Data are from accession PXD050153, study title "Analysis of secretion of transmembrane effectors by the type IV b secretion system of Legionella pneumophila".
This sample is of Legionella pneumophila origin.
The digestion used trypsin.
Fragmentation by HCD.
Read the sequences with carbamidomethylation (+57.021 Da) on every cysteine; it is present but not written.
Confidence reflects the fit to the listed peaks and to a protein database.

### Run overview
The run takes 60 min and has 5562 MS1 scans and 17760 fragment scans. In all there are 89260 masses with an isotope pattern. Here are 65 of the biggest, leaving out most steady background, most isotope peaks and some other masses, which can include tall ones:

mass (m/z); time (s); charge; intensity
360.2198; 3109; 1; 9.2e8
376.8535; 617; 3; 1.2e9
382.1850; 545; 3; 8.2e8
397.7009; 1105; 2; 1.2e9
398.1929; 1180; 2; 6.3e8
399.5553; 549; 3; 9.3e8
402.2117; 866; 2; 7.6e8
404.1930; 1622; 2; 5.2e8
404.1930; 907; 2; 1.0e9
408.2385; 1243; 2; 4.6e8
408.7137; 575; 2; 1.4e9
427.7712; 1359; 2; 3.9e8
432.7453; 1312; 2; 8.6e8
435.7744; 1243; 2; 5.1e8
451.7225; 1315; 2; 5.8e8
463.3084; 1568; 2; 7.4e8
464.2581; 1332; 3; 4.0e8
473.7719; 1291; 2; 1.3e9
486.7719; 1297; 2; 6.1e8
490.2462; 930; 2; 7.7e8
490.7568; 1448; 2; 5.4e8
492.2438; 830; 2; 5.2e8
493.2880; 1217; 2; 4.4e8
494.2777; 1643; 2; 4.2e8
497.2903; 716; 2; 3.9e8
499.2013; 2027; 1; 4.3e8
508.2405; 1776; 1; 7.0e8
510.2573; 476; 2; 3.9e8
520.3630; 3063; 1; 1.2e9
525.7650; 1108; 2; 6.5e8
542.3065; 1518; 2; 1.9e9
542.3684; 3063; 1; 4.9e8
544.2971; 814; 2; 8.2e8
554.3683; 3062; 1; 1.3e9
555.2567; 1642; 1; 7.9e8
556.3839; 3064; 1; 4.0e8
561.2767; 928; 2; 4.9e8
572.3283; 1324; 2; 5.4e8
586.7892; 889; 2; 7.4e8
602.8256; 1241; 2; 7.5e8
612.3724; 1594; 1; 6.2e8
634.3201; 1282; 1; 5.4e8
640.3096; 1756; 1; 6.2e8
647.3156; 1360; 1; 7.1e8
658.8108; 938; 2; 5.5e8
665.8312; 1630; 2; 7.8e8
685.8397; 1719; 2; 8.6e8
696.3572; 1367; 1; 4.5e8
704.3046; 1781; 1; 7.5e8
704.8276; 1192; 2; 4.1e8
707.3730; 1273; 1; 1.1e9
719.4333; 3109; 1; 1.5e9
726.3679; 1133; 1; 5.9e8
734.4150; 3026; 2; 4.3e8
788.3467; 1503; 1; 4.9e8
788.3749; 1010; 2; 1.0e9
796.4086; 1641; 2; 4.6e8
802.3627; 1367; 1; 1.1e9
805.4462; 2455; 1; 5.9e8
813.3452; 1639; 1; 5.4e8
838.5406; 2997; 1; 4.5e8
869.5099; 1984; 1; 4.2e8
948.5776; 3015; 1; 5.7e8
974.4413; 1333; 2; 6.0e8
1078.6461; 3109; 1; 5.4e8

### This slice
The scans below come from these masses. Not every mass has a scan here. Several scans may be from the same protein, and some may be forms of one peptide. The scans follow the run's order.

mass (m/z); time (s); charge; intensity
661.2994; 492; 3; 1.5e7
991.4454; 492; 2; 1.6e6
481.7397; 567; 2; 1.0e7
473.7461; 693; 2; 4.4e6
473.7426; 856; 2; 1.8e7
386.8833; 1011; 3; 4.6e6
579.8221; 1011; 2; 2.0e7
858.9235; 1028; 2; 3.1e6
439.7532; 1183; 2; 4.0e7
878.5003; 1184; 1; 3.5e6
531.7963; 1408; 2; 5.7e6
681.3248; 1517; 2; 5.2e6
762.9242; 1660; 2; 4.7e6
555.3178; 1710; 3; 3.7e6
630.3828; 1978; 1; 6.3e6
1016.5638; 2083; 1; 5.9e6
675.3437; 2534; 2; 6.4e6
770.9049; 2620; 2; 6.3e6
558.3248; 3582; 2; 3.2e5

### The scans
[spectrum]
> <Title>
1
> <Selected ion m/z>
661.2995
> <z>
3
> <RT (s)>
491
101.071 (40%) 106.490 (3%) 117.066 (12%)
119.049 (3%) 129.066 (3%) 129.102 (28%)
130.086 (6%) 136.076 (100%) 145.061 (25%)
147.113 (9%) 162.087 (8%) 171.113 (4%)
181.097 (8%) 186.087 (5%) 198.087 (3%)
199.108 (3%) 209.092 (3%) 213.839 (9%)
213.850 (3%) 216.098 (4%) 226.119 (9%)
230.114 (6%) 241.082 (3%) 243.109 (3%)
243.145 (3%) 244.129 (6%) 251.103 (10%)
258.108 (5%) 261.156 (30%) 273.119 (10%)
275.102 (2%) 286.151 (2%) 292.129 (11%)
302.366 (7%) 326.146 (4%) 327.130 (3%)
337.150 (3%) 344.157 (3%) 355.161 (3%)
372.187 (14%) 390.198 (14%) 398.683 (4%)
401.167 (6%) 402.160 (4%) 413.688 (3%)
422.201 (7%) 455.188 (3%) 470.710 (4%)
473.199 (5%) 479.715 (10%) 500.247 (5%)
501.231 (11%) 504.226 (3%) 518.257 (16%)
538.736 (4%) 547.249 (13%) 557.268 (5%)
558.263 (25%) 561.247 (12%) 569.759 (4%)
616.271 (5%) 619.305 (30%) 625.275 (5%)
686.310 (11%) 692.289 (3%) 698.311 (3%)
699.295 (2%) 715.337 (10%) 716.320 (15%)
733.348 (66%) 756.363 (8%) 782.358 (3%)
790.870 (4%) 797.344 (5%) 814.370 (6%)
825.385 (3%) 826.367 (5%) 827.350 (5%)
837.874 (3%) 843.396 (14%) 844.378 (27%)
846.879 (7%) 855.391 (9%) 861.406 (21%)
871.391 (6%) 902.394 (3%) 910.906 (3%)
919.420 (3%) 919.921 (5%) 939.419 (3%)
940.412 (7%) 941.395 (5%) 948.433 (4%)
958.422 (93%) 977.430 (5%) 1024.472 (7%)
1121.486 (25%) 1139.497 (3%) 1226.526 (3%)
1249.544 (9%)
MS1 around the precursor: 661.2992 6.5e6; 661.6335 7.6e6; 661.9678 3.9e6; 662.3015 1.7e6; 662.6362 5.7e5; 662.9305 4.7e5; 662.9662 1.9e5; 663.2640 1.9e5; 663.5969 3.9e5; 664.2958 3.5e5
Interpretation: SGQERPTSDYQNTQENK, probability 0.99
Protein: Type 4 apparatus protein DotY (dotY, Q5ZYR7)
Peaks accounted for: 101.071 Q immonium, 117.066 a(2)+, 129.102 y(1)-H2O+, 130.086 y(1)-NH3+, 136.076 Y immonium, 145.061 b(2)+, 147.113 y(1)+, 171.113 PT-CO internal, 181.097 PT-H2O internal, 186.087 GQ internal, 198.087 NT-H2O internal, 199.108 PT internal, 216.098 NT internal, 230.114 TQ internal, 243.109 QN internal, 243.145 y(2)-H2O+, 244.129 y(2)-NH3+, 258.108 QE internal, 261.156 y(2)+, 273.119 b(3)+, 286.151 ER internal, 292.129 YQ internal, 326.146 QNT-H2O internal, 344.157 QNT internal, 372.187 y(3)-H2O+, 390.198 y(3)+, 401.167 PTSD internal, 402.160 b(4)+, 413.688 b(8)-NH3++, 422.201 b(8)++, 470.710 b(9)-H2O++, 473.199 NTQE internal, 479.715 b(9)++, 500.247 y(4)-H2O+, 501.231 y(4)-NH3+, 504.226 y(8)-NH3++, 518.257 y(4)+, 558.263 b(5)+, 561.247 b(10)++, 616.271 b(11)-H2O++, 619.305 y(5)+, 625.275 b(11)++, 692.289 PTSDYQ internal, 715.337 y(6)-H2O+, 716.320 y(6)-NH3+, 733.348 y(6)+, 756.363 b(7)+, 782.358 y(13)-NH3++, 790.870 y(13)++, 825.385 b(8)-H2O+, 826.367 b(8)-NH3+, 843.396 b(8)+, 844.378 y(7)-NH3+, 846.879 y(14)-NH3++, 855.391 y(14)++, 861.406 y(7)+, 910.906 y(15)-NH3++, 919.420 y(15)++, 919.921 y(15)++ 13C, 939.419 y(16)-NH3++, 940.412 b(9)-H2O+, 941.395 b(9)-NH3+, 958.422 b(9)+, 1024.472 y(8)+, 1121.486 b(10)+, 1139.497 y(9)+, 1226.526 y(10)+, 1249.544 b(11)+

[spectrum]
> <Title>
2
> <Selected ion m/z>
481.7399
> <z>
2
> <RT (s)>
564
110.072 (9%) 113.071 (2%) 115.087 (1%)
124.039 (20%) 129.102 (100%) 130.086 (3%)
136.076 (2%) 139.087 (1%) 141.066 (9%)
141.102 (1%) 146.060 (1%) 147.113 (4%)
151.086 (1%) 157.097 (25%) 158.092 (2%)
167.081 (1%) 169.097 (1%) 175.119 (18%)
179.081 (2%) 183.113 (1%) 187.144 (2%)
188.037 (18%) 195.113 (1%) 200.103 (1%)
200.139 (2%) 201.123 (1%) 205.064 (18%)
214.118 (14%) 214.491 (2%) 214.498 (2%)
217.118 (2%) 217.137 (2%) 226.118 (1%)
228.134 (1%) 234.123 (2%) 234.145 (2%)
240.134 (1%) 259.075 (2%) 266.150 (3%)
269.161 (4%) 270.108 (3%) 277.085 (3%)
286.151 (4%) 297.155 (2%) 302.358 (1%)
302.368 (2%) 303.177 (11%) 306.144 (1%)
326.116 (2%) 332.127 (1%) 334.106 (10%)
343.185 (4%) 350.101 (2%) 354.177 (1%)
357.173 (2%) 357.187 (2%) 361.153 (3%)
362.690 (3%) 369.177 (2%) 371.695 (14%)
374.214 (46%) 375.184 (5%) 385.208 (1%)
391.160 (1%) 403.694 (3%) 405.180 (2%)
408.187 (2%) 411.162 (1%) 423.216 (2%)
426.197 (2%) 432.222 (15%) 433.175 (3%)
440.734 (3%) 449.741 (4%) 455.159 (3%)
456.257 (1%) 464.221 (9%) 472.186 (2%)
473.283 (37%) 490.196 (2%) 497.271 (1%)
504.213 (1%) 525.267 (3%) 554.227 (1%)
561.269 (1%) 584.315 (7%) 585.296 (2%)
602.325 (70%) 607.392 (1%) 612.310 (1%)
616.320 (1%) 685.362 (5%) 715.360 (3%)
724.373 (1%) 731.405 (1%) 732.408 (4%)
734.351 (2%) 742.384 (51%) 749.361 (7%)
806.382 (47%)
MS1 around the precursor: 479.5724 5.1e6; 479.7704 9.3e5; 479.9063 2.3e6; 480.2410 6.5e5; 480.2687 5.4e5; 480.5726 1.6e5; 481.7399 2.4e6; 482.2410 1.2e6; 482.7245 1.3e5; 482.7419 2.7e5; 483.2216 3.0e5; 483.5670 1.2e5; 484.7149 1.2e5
Interpretation: GVGM(+15.99)EVAQR, probability 0.99
Protein: Type 4 apparatus protein DotY (dotY, Q5ZYR7)
Peaks accounted for: 129.102 a(2)+, 139.087 b(2)-H2O+, 157.097 b(2)+, 158.092 y(1)-NH3+, 175.119 y(1)+, 200.103 AQ internal, 205.064 GM(+15.99) internal, 214.118 b(3)+, 259.075 M(+15.99)E-H2O internal, 277.085 M(+15.99)E internal, 286.151 y(2)-NH3+, 297.155 b(4)-CH4SO+, 303.177 y(2)+, 334.106 GM(+15.99)E internal, 343.185 y(6)-CH4SO++, 357.187 y(3)-NH3+, 361.153 b(4)+, 371.695 y(7)-CH4SO++, 374.214 y(3)+, 375.184 y(6)++, 403.694 y(7)++, 426.197 b(5)-CH4SO+, 433.175 VGM(+15.99)E internal, 449.741 prec-CH4SO++, 456.257 y(4)-NH3+, 472.186 b(5)-H2O+, 473.283 y(4)+, 490.196 b(5)+, 525.267 b(6)-CH4SO+, 584.315 y(5)-H2O+, 585.296 y(5)-NH3+, 602.325 y(5)+, 685.362 y(6)-CH4SO+, 742.384 y(7)-CH4SO+, 749.361 y(6)+, 806.382 y(7)+

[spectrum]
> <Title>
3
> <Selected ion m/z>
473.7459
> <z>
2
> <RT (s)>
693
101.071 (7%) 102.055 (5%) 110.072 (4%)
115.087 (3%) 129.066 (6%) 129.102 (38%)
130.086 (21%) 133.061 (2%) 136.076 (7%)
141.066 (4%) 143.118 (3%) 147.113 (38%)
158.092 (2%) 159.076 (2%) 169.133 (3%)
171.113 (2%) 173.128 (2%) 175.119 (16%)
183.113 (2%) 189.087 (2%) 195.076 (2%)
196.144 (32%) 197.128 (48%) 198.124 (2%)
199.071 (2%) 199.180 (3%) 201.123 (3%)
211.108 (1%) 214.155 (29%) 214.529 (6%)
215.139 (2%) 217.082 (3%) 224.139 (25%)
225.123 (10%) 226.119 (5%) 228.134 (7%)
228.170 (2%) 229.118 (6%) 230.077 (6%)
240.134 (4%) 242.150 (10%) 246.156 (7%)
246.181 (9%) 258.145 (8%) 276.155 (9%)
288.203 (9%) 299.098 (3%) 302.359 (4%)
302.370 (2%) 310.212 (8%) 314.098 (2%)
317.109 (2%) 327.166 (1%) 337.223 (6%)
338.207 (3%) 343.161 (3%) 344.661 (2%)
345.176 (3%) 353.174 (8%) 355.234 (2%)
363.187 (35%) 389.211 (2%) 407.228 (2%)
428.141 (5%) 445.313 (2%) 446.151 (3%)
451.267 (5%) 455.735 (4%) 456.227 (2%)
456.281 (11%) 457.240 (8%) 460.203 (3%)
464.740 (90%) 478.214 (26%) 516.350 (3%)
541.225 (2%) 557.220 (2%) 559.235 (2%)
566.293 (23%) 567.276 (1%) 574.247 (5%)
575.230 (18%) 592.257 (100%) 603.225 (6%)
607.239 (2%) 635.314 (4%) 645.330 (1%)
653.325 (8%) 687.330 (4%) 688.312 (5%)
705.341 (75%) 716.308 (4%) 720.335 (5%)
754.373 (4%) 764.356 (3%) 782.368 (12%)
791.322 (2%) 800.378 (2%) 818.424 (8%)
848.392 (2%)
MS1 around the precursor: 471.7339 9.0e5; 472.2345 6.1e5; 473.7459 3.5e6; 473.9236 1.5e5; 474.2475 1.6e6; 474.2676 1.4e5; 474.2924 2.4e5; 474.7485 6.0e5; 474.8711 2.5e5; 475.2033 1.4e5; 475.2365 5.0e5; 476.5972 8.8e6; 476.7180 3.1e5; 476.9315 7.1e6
Interpretation: QLINDSEK, probability 0.99
Protein: Type 4 apparatus protein DotY (dotY, Q5ZYR7)
Peaks accounted for: 101.071 a(1)+, 102.055 E immonium, 129.102 y(1)-H2O+, 130.086 y(1)-NH3+, 147.113 y(1)+, 189.087 SE-CO internal, 199.071 SE-H2O internal, 214.155 a(2)+, 217.082 SE internal, 224.139 b(2)-H2O+, 225.123 b(2)-NH3+, 228.134 IN internal, 230.077 ND internal, 242.150 b(2)+, 258.145 y(2)-H2O+, 276.155 y(2)+, 299.098 NDS-H2O internal, 317.109 NDS internal, 337.223 b(3)-H2O+, 338.207 b(3)-NH3+, 343.161 IND internal, 344.661 y(6)-NH3++, 345.176 y(3)-H2O+, 353.174 y(6)++, 355.234 b(3)+, 363.187 y(3)+, 446.151 NDSE internal, 451.267 b(4)-H2O+, 460.203 y(4)-H2O+, 464.740 prec-H2O++, 478.214 y(4)+, 566.293 b(5)-H2O+, 567.276 b(5)-NH3+, 574.247 y(5)-H2O+, 575.230 y(5)-NH3+, 592.257 y(5)+, 653.325 b(6)-H2O+, 687.330 y(6)-H2O+, 688.312 y(6)-NH3+, 705.341 y(6)+, 782.368 b(7)-H2O+, 800.378 b(7)+, 818.424 y(7)+

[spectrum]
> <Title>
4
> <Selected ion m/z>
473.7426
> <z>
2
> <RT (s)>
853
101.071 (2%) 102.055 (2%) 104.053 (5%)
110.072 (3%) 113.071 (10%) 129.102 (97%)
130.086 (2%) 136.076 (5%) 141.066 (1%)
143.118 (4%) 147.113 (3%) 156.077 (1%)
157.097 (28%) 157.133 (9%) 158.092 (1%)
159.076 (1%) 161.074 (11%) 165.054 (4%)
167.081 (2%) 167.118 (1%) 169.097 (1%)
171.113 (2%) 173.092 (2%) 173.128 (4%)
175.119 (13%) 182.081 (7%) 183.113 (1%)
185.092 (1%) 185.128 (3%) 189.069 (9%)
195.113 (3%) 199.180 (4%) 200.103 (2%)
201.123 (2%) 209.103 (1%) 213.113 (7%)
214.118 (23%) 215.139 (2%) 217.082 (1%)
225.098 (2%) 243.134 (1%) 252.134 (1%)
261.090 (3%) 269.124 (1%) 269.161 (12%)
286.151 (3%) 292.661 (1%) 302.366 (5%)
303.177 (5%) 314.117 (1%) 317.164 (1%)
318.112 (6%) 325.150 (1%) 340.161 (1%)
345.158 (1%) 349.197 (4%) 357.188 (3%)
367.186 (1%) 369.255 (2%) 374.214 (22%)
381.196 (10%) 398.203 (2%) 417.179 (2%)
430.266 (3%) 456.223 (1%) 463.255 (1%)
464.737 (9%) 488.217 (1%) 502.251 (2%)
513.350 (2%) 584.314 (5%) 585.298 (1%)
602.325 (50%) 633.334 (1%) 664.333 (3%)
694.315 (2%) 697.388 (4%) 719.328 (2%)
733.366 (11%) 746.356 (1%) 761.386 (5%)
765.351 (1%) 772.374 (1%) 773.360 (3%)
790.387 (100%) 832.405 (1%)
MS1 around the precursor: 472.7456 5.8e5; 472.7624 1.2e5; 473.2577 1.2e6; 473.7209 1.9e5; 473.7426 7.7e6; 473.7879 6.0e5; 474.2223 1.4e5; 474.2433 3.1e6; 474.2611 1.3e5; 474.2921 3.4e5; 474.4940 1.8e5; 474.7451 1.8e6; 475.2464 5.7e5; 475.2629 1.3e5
Relative to scan 2, this peptide measures about 15.99 Da lighter. Recurring here: that scan's b(2)+, b(3)+, y(1)+, y(2)+, y(3)+ and y(5)+. Moved by the same mass, divided by the ion's charge: that scan's b(4)+ to 345.158, y(6)+ to 733.366, y(6)++ to 367.186, y(7)+ to 790.387.
Interpretation: GVGMEVAQR, probability 0.99
Protein: Type 4 apparatus protein DotY (dotY, Q5ZYR7)
Peaks accounted for: 101.071 Q immonium, 102.055 E immonium, 104.053 M immonium, 129.102 a(2)+, 143.118 VA-CO internal, 157.097 b(2)+, 158.092 y(1)-NH3+, 161.074 GM-CO internal, 171.113 VA internal, 175.119 y(1)+, 189.069 GM internal, 200.103 AQ internal, 214.118 b(3)+, 261.090 ME internal, 286.151 y(2)-NH3+, 292.661 y(5)-H2O++, 303.177 y(2)+, 317.164 a(4)+, 318.112 GME internal, 345.158 b(4)+, 357.188 y(3)-NH3+, 367.186 y(6)++, 374.214 y(3)+, 417.179 VGME internal, 464.737 prec-H2O++, 584.314 y(5)-H2O+, 585.298 y(5)-NH3+, 602.325 y(5)+, 733.366 y(6)+, 773.360 y(7)-NH3+, 790.387 y(7)+

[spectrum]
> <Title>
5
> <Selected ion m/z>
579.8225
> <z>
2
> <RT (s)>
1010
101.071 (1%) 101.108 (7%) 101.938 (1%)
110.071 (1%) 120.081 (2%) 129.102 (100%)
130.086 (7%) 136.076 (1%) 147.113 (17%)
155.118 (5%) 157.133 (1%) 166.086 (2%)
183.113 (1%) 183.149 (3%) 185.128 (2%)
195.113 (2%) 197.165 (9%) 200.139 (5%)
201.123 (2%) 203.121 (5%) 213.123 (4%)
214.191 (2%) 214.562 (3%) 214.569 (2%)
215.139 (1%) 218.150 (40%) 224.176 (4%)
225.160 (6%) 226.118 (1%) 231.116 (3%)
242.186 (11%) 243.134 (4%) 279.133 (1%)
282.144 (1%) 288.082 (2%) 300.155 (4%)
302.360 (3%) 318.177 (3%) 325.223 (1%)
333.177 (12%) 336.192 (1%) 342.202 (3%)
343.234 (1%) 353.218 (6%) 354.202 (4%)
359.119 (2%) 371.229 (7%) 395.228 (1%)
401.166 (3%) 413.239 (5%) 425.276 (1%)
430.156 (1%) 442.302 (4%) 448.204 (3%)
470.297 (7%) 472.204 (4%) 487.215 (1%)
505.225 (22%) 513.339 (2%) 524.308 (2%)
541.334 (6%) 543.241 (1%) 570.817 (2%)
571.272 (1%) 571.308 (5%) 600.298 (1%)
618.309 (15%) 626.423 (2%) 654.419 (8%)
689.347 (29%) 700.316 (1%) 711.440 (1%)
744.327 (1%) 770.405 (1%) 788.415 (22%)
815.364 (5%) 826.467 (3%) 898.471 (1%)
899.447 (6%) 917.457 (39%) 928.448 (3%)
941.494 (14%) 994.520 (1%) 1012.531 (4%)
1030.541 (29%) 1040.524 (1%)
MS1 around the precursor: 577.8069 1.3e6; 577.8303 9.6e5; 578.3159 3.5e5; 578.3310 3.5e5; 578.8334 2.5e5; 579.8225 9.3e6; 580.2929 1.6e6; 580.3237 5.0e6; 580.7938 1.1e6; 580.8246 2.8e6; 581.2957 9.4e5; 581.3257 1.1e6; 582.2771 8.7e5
Interpretation: KLEVAIGDDAK, probability 0.99
Protein: Type 4 apparatus protein DotY (dotY, Q5ZYR7)
Peaks accounted for: 101.108 a(1)+, 129.102 y(1)-H2O+, 130.086 y(1)-NH3+, 147.113 y(1)+, 157.133 AI-CO internal, 185.128 AI internal, 200.139 y(2)-H2O+, 201.123 y(2)-NH3+, 214.191 a(2)+, 215.139 LE-CO internal, 218.150 y(2)+, 224.176 b(2)-H2O+, 225.160 b(2)-NH3+, 242.186 b(2)+, 243.134 LE internal, 282.144 EVA-H2O internal, 288.082 GDD internal, 300.155 EVA internal, 333.177 y(3)+, 342.202 LEV internal, 343.234 a(3)+, 353.218 b(3)-H2O+, 354.202 b(3)-NH3+, 359.119 GDDA internal, 371.229 b(3)+, 401.166 IGDD internal, 413.239 LEVA internal, 442.302 a(4)+, 448.204 y(4)+, 470.297 b(4)+, 487.215 y(5)-H2O+, 505.225 y(5)+, 513.339 a(5)+, 524.308 b(5)-NH3+, 541.334 b(5)+, 570.817 prec-H2O++, 571.308 prec-NH3++, 600.298 y(6)-H2O+, 618.309 y(6)+, 626.423 a(6)+, 654.419 b(6)+, 689.347 y(7)+, 711.440 b(7)+, 770.405 y(8)-H2O+, 788.415 y(8)+, 826.467 b(8)+, 899.447 y(9)-H2O+, 917.457 y(9)+, 941.494 b(9)+, 994.520 b(10)-H2O+, 1012.531 b(10)+, 1030.541 y(10)+

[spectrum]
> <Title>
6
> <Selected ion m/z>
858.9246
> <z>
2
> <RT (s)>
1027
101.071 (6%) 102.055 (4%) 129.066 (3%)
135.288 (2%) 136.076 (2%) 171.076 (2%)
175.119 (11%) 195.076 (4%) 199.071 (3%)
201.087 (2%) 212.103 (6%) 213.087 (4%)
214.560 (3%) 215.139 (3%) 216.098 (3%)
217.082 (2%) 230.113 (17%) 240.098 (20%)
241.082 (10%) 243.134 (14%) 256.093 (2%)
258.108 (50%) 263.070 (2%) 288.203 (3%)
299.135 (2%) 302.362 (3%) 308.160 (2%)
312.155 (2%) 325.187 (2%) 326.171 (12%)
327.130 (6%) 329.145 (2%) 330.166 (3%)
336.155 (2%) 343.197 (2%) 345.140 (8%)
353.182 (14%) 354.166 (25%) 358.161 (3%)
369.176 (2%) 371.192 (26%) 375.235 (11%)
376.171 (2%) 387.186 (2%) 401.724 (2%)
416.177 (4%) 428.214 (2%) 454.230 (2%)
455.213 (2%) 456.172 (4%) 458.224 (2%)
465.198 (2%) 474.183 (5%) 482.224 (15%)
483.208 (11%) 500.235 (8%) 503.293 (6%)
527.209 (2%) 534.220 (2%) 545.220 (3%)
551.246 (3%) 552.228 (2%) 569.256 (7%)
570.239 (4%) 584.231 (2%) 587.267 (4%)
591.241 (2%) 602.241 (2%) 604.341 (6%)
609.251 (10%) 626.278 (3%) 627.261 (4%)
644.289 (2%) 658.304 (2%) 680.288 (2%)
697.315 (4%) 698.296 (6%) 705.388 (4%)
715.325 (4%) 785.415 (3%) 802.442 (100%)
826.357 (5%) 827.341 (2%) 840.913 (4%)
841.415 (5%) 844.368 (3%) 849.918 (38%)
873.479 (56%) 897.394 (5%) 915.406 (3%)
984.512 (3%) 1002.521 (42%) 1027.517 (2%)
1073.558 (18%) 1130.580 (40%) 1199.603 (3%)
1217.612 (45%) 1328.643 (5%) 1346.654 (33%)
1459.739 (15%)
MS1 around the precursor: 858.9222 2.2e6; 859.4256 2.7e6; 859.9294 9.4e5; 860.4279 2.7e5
Interpretation: QEIESGAEAPTTQSIR, probability 0.99
Protein: Type 4 apparatus protein DotY (dotY, Q5ZYR7)
Peaks accounted for: 101.071 a(1)+, 102.055 E immonium, 129.066 GA internal, 175.119 y(1)+, 199.071 ES-H2O internal, 201.087 AE internal, 215.139 EI-CO internal, 216.098 QS internal, 217.082 ES internal, 230.113 a(2)+, 240.098 b(2)-H2O+, 241.082 b(2)-NH3+, 243.134 EI internal, 258.108 b(2)+, 288.203 y(2)+, 312.155 IES-H2O internal, 329.145 GAEA internal, 330.166 IES internal, 343.197 a(3)+, 345.140 ESGA internal, 353.182 b(3)-H2O+, 354.166 b(3)-NH3+, 369.176 AEAP internal, 371.192 b(3)+, 375.235 y(3)+, 387.186 IESG internal, 428.214 PTTQ internal, 482.224 b(4)-H2O+, 483.208 b(4)-NH3+, 500.235 b(4)+, 503.293 y(4)+, 569.256 b(5)-H2O+, 570.239 b(5)-NH3+, 587.267 b(5)+, 604.341 y(5)+, 626.278 b(6)-H2O+, 627.261 b(6)-NH3+, 644.289 b(6)+, 697.315 b(7)-H2O+, 698.296 b(7)-NH3+, 705.388 y(6)+, 715.325 b(7)+, 785.415 y(7)-NH3+, 802.442 y(7)+, 826.357 b(8)-H2O+, 827.341 b(8)-NH3+, 844.368 b(8)+, 849.918 prec-H2O++, 873.479 y(8)+, 897.394 b(9)-H2O+, 915.406 b(9)+, 984.512 y(9)-H2O+, 1002.521 y(9)+, 1073.558 y(10)+, 1130.580 y(11)+, 1199.603 y(12)-H2O+, 1217.612 y(12)+, 1328.643 y(13)-H2O+, 1346.654 y(13)+, 1459.739 y(14)+

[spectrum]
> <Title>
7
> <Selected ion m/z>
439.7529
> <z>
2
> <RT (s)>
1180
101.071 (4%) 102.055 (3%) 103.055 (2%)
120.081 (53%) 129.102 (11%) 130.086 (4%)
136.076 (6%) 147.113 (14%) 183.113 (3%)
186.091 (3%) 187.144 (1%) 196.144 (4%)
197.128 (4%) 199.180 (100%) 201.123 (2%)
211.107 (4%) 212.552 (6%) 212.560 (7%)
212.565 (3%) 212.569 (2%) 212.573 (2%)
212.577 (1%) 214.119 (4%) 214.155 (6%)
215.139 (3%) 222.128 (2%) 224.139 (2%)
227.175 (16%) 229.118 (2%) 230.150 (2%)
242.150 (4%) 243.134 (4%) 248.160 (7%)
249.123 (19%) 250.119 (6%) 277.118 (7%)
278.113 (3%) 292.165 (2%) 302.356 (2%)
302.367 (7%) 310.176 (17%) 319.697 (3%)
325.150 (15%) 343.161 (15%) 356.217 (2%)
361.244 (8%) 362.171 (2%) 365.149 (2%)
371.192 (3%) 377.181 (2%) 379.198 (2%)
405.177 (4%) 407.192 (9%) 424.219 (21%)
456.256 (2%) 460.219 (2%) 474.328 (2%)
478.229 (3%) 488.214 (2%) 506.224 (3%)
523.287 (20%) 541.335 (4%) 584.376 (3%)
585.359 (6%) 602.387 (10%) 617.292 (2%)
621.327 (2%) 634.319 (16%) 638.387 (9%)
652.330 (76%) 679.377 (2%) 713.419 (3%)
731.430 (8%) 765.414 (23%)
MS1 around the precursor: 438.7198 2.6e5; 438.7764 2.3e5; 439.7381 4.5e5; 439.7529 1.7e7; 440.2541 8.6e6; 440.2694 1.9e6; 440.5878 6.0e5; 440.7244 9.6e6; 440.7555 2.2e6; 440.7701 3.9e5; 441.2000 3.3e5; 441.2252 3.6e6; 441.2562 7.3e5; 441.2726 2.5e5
Interpretation: FEQILTK, probability 0.99
Protein: Type 4 apparatus protein DotY (dotY, Q5ZYR7)
Peaks accounted for: 101.071 Q immonium, 102.055 E immonium, 120.081 F immonium, 129.102 y(1)-H2O+, 130.086 y(1)-NH3+, 147.113 y(1)+, 230.150 y(2)-H2O+, 248.160 y(2)+, 249.123 a(2)+, 277.118 b(2)+, 361.244 y(3)+, 371.192 EQI internal, 377.181 a(3)+, 405.177 b(3)+, 474.328 y(4)+, 584.376 y(5)-H2O+, 585.359 y(5)-NH3+, 602.387 y(5)+, 713.419 y(6)-H2O+, 731.430 y(6)+

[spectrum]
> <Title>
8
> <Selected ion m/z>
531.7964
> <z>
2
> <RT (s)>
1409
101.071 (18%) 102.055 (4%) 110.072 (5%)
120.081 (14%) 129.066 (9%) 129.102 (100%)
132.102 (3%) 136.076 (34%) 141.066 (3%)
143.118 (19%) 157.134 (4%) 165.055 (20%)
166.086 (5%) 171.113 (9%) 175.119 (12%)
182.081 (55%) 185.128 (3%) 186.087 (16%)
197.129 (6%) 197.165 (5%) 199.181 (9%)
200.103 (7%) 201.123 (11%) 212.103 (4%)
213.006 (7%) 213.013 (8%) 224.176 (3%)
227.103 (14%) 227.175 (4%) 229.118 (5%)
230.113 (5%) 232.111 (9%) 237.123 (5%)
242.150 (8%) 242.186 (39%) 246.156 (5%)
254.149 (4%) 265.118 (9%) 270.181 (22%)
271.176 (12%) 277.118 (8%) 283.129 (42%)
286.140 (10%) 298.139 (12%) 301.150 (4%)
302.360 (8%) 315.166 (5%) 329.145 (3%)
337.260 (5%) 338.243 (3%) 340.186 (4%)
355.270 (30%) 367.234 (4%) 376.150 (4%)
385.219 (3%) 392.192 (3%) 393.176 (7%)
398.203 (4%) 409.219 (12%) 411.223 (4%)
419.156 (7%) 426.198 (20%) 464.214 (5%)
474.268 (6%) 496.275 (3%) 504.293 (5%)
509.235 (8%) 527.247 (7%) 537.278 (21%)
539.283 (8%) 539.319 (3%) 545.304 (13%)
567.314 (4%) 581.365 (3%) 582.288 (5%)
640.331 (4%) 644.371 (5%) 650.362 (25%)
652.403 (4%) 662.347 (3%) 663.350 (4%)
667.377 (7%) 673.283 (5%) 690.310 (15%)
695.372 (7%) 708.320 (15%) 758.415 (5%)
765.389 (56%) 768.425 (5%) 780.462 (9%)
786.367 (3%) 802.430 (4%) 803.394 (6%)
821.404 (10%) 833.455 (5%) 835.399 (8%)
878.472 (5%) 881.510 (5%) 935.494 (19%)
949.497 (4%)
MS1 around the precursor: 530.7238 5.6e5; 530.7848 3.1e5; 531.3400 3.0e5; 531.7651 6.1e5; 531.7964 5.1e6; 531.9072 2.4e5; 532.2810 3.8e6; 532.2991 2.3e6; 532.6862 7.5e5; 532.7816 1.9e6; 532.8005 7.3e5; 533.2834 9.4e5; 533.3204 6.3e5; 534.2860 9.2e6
Interpretation: IKIPEAQTY, probability 0.99
Protein: DUF4124 domain-containing protein (JBK99_05370, A0A130Z8S3)
Peaks accounted for: 101.071 Q immonium, 102.055 E immonium, 136.076 Y immonium, 182.081 y(1)+, 224.176 b(2)-H2O+, 242.186 b(2)+, 265.118 y(2)-H2O+, 283.129 y(2)+, 298.139 PEA internal, 301.150 AQT internal, 329.145 EAQ internal, 337.260 b(3)-H2O+, 338.243 b(3)-NH3+, 340.186 IPE internal, 355.270 b(3)+, 393.176 y(3)-H2O+, 411.223 IPEA internal, 426.198 PEAQ internal, 464.214 y(4)-H2O+, 527.247 PEAQT internal, 581.365 b(5)+, 652.403 b(6)+, 690.310 y(6)-H2O+, 708.320 y(6)+, 780.462 b(7)+, 803.394 y(7)-H2O+, 821.404 y(7)+, 881.510 b(8)+, 949.497 y(8)+

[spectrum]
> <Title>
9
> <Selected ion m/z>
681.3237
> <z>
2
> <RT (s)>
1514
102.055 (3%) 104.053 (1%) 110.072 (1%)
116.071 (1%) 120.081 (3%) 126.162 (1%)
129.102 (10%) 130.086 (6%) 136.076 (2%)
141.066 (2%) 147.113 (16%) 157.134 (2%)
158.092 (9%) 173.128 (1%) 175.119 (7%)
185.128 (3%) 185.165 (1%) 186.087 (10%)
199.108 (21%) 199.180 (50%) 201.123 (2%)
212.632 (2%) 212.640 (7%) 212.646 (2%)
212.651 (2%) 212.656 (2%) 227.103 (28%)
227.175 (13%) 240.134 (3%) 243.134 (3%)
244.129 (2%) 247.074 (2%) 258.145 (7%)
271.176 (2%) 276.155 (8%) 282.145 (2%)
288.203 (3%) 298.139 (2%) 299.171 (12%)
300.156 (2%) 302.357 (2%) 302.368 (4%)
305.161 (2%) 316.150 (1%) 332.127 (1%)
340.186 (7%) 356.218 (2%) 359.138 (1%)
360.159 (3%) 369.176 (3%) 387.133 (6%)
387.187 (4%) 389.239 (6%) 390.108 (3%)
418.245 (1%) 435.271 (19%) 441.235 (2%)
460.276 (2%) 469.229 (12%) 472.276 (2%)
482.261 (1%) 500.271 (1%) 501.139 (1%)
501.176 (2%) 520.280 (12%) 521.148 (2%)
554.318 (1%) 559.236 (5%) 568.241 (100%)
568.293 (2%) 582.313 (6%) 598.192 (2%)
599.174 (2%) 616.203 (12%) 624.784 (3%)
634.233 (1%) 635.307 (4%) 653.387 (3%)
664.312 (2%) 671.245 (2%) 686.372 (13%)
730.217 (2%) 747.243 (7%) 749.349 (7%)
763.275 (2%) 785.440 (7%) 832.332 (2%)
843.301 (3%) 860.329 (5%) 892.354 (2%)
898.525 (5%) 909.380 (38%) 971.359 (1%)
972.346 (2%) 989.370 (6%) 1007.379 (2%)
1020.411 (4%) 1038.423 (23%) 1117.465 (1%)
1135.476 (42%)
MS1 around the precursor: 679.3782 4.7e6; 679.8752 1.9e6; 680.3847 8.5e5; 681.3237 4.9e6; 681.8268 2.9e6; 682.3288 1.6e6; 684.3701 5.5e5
Interpretation: LLPECNDMLEK, probability 0.99
Protein: Type 4 apparatus protein DotY (dotY, Q5ZYR7)
Peaks accounted for: 102.055 E immonium, 104.053 M immonium, 129.102 y(1)-H2O+, 130.086 y(1)-NH3+, 147.113 y(1)+, 199.108 PE-CO internal, 199.180 a(2)+, 227.103 PE internal, 227.175 b(2)+, 243.134 LE internal, 247.074 DM internal, 258.145 y(2)-H2O+, 276.155 y(2)+, 340.186 LPE internal, 360.159 DML internal, 387.133 PEC internal, 389.239 y(3)+, 390.108 CND internal, 501.176 PECN internal, 520.280 y(4)+, 521.148 CNDM internal, 559.236 y(9)-H2O++, 568.241 y(9)++, 616.203 PECND internal, 624.784 y(10)++, 635.307 y(5)+, 747.243 PECNDM internal, 749.349 y(6)+, 892.354 y(7)-NH3+, 909.380 y(7)+, 1020.411 y(8)-H2O+, 1038.423 y(8)+, 1117.465 y(9)-H2O+, 1135.476 y(9)+

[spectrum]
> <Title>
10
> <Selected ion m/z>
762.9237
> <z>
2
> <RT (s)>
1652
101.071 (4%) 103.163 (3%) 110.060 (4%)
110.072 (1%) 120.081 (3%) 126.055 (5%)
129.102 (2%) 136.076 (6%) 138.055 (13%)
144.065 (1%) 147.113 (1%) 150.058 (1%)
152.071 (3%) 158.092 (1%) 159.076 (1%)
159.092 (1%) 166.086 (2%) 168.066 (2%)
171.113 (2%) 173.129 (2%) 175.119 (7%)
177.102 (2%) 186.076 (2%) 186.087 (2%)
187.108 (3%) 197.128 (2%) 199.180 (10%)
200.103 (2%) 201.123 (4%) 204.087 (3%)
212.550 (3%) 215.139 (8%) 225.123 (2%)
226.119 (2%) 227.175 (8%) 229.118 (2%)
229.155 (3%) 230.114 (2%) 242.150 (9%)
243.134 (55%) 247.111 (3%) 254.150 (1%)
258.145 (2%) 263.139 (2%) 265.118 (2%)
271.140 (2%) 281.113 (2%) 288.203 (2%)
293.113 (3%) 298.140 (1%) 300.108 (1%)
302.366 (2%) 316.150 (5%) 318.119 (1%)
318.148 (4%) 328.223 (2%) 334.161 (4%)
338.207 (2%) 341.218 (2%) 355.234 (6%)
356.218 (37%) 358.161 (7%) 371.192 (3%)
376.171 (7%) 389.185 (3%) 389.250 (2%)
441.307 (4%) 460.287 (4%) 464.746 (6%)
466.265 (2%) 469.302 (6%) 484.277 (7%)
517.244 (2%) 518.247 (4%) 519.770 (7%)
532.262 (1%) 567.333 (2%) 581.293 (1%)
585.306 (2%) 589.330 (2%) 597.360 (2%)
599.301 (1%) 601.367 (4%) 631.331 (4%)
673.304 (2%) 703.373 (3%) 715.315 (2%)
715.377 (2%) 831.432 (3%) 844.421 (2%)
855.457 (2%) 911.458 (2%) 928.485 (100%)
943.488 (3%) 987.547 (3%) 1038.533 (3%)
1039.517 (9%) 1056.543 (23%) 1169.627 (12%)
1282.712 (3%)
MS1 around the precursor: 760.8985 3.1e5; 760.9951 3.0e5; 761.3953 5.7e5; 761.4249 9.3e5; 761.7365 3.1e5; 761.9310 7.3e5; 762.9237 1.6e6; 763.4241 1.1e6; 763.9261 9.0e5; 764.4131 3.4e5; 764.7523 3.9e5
Interpretation: LEIIQPQNEATIR, probability 0.99
Protein: DUF4124 domain-containing protein (JBK99_05370, A0A130Z8S3)
Peaks accounted for: 101.071 Q immonium, 158.092 y(1)-NH3+, 175.119 y(1)+, 199.180 II-CO internal, 215.139 a(2)+, 225.123 b(2)-H2O+, 226.119 QP internal, 227.175 II internal, 242.150 IQ internal, 243.134 b(2)+, 288.203 y(2)+, 328.223 a(3)+, 338.207 b(3)-H2O+, 355.234 IIQ internal, 356.218 b(3)+, 389.250 y(3)+, 441.307 a(4)+, 460.287 y(4)+, 464.746 y(8)++, 469.302 b(4)+, 484.277 EIIQ internal, 519.770 y(9)-H2O++, 589.330 y(5)+, 597.360 b(5)+, 703.373 y(6)+, 831.432 y(7)+, 911.458 y(8)-NH3+, 928.485 y(8)+, 1038.533 y(9)-H2O+, 1039.517 y(9)-NH3+, 1056.543 y(9)+, 1169.627 y(10)+, 1282.712 y(11)+

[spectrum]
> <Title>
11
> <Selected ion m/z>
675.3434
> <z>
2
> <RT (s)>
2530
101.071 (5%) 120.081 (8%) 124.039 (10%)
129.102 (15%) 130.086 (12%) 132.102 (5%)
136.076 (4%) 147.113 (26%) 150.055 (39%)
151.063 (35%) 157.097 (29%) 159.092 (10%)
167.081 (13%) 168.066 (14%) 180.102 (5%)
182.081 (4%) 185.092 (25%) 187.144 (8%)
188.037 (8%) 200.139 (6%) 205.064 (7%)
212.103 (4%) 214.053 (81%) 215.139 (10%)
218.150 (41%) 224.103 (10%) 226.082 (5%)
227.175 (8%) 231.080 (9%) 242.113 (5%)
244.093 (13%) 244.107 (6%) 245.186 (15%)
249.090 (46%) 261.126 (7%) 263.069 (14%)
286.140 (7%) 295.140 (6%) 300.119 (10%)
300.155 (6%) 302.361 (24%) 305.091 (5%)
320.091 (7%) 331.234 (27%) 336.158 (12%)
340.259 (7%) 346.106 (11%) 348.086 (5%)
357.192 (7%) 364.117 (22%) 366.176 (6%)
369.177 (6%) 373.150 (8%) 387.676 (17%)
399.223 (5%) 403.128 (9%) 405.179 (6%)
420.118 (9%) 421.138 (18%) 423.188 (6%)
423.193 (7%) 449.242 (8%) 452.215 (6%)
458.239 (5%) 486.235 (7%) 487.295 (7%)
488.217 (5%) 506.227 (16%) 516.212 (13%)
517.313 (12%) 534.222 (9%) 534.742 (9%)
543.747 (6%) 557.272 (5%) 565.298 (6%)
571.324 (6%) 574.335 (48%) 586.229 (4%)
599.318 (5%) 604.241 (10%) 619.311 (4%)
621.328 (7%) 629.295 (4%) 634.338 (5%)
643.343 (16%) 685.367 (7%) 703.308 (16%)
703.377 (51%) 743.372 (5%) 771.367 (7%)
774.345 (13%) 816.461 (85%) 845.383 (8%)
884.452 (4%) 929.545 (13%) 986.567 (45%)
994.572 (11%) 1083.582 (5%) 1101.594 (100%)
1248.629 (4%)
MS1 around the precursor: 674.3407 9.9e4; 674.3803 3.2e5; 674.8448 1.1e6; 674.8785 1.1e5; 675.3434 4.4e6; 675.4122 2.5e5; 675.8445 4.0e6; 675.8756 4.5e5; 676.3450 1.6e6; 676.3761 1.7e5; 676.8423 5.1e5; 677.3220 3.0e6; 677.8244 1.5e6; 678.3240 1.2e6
Interpretation: TM(+15.99)DGLLEGWLAK, probability 0.99
Protein: Type 4 apparatus protein DotY (dotY, Q5ZYR7)
Peaks accounted for: 129.102 y(1)-H2O+, 130.086 y(1)-NH3+, 147.113 y(1)+, 159.092 W immonium, 185.092 b(2)-CH4SO+, 200.139 y(2)-H2O+, 218.150 y(2)+, 227.175 LL internal, 231.080 b(2)-H2O+, 244.107 GW internal, 249.090 b(2)+, 263.069 M(+15.99)D internal, 286.140 DGL internal, 300.119 b(3)-CH4SO+, 300.155 LEG internal, 320.091 M(+15.99)DG internal, 331.234 y(3)+, 346.106 b(3)-H2O+, 357.192 GWL internal, 364.117 b(3)+, 373.150 EGW internal, 399.223 DGLL internal, 403.128 b(4)-H2O+, 421.138 b(4)+, 486.235 LEGW internal, 506.227 a(5)+, 516.212 b(5)-H2O+, 517.313 y(4)+, 534.222 b(5)+, 574.335 y(5)+, 629.295 b(6)-H2O+, 643.343 prec-CH4SO++, 685.367 y(6)-H2O+, 703.377 y(6)+, 816.461 y(7)+, 929.545 y(8)+, 986.567 y(9)+, 1083.582 y(10)-H2O+, 1101.594 y(10)+, 1248.629 y(11)+

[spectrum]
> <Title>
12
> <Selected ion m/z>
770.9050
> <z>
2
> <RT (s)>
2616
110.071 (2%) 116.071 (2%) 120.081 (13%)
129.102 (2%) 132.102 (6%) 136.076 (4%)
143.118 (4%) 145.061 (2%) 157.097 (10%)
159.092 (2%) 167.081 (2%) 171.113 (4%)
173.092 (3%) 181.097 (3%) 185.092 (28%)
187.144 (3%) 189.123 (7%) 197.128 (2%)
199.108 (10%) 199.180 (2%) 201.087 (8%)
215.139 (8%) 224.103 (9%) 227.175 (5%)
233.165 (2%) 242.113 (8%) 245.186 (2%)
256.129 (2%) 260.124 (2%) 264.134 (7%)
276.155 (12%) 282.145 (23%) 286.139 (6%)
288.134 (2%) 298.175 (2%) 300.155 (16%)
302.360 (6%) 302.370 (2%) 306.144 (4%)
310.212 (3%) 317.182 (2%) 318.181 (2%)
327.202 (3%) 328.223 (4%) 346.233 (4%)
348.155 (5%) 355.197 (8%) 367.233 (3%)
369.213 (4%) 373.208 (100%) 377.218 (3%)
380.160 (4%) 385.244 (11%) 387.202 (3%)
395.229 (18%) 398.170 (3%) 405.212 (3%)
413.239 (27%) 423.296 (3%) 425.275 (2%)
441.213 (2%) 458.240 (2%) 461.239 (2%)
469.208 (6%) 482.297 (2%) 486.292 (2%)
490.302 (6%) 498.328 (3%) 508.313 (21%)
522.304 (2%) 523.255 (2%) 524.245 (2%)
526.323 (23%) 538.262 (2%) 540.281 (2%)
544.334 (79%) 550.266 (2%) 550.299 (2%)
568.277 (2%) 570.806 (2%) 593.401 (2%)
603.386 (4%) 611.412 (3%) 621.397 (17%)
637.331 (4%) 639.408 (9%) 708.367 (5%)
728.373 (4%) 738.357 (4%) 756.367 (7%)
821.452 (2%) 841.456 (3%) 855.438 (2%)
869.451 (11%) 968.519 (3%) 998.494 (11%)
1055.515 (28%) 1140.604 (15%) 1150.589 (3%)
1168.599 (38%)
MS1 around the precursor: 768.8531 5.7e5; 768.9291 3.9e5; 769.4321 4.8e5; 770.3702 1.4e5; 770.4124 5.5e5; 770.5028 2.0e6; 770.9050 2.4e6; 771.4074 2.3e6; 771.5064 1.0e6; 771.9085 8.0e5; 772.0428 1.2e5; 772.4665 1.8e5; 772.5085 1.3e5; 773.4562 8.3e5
Interpretation: AEFLASHLEGLPSGL, probability 0.99
Protein: Type 4 apparatus protein DotY (dotY, Q5ZYR7)
Peaks accounted for: 110.071 H immonium, 120.081 F immonium, 132.102 y(1)+, 171.113 y(2)-H2O+, 173.092 a(2)+, 189.123 y(2)+, 201.087 b(2)+, 224.103 PSG-H2O internal, 242.113 PSG internal, 276.155 y(3)+, 282.145 LEG-H2O internal, 298.175 LPS internal, 300.155 LEG internal, 348.155 b(3)+, 355.197 y(4)-H2O+, 373.208 y(4)+, 413.239 LEGL internal, 461.239 b(4)+, 486.292 y(5)+, 728.373 a(7)+, 738.357 b(7)-H2O+, 756.367 b(7)+, 841.456 a(8)+, 869.451 b(8)+, 998.494 b(9)+, 1055.515 b(10)+, 1140.604 a(11)+, 1150.589 b(11)-H2O+, 1168.599 b(11)+

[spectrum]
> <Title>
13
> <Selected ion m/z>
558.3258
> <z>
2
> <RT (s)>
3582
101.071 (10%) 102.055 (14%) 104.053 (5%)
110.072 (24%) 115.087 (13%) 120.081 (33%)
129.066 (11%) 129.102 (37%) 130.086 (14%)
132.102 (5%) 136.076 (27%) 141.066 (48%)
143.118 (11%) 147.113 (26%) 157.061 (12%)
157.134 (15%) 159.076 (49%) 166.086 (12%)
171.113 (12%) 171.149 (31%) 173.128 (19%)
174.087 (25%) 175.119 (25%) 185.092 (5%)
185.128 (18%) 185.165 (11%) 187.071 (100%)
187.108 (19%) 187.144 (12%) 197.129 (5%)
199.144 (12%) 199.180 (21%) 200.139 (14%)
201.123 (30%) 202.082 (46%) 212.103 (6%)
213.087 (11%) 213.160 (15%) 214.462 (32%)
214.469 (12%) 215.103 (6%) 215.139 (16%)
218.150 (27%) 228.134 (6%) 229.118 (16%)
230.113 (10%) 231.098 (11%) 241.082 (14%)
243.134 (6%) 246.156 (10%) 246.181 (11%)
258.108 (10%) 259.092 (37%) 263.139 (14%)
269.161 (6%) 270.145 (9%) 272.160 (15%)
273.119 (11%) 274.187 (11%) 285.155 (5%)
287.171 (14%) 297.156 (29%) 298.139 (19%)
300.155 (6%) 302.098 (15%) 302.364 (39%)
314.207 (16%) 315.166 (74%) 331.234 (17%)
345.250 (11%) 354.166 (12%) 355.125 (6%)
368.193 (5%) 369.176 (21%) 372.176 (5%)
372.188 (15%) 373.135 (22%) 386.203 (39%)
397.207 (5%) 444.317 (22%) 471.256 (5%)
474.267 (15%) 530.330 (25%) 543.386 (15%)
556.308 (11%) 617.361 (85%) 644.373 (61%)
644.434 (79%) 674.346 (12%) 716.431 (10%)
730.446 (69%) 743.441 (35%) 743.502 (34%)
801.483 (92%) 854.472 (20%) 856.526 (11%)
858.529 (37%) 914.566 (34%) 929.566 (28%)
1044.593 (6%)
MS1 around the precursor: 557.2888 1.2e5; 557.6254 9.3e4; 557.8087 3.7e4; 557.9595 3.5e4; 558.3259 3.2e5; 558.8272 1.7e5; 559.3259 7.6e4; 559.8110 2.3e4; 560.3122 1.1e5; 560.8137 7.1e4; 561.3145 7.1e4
Interpretation: NSLAISGGAVVK, probability 0.99
Protein: Type 4 apparatus protein DotY (dotY, Q5ZYR7)
Peaks accounted for: 129.102 y(1)-H2O+, 130.086 y(1)-NH3+, 147.113 y(1)+, 174.087 a(2)+, 202.082 b(2)+, 228.134 GAV internal, 246.181 y(2)+, 272.160 SLA internal, 273.119 SGGA internal, 285.155 GGAV internal, 287.171 a(3)+, 297.156 b(3)-H2O+, 298.139 b(3)-NH3+, 315.166 b(3)+, 345.250 y(3)+, 368.193 b(4)-H2O+, 369.176 b(4)-NH3+, 386.203 b(4)+, 530.330 y(6)+, 617.361 y(7)+, 730.446 y(8)+, 801.483 y(9)+, 914.566 y(10)+

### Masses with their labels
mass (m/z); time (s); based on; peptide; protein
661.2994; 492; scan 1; SGQERPTSDYQNTQENK; dotY
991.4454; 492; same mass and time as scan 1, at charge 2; SGQERPTSDYQNTQENK; dotY
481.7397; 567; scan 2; GVGM(+15.99)EVAQR; dotY
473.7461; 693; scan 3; QLINDSEK; dotY
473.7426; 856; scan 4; GVGMEVAQR; dotY
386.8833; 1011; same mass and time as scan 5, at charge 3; KLEVAIGDDAK; dotY
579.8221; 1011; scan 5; KLEVAIGDDAK; dotY
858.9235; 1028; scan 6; QEIESGAEAPTTQSIR; dotY
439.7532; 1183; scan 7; FEQILTK; dotY
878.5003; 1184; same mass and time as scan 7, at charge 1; FEQILTK; dotY
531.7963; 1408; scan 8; IKIPEAQTY; DUF4124 domain-containing protein (A0A130Z8S3)
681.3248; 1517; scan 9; LLPECNDMLEK; dotY
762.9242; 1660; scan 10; LEIIQPQNEATIR; DUF4124 domain-containing protein (A0A130Z8S3)
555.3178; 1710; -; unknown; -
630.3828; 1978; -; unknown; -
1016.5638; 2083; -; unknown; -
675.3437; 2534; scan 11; TM(+15.99)DGLLEGWLAK; dotY
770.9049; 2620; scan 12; AEFLASHLEGLPSGL; dotY
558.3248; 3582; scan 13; NSLAISGGAVVK; dotY

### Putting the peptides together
- Scans 1, 2, 3, 4, 5, 6, 7, 9, 11, 12 and 13: 10 peptides of Type 4 apparatus protein DotY (dotY, Q5ZYR7). These scans cover residues 33-39, 42-52, 72-114, 133-156, 173-180, 190-198 and 215-230 of its 230 residues.
- Scans 8 and 10: 2 peptides of DUF4124 domain-containing protein (JBK99_05370, A0A130Z8S3). These scans cover residues 44-52 and 81-93 of its 186 residues.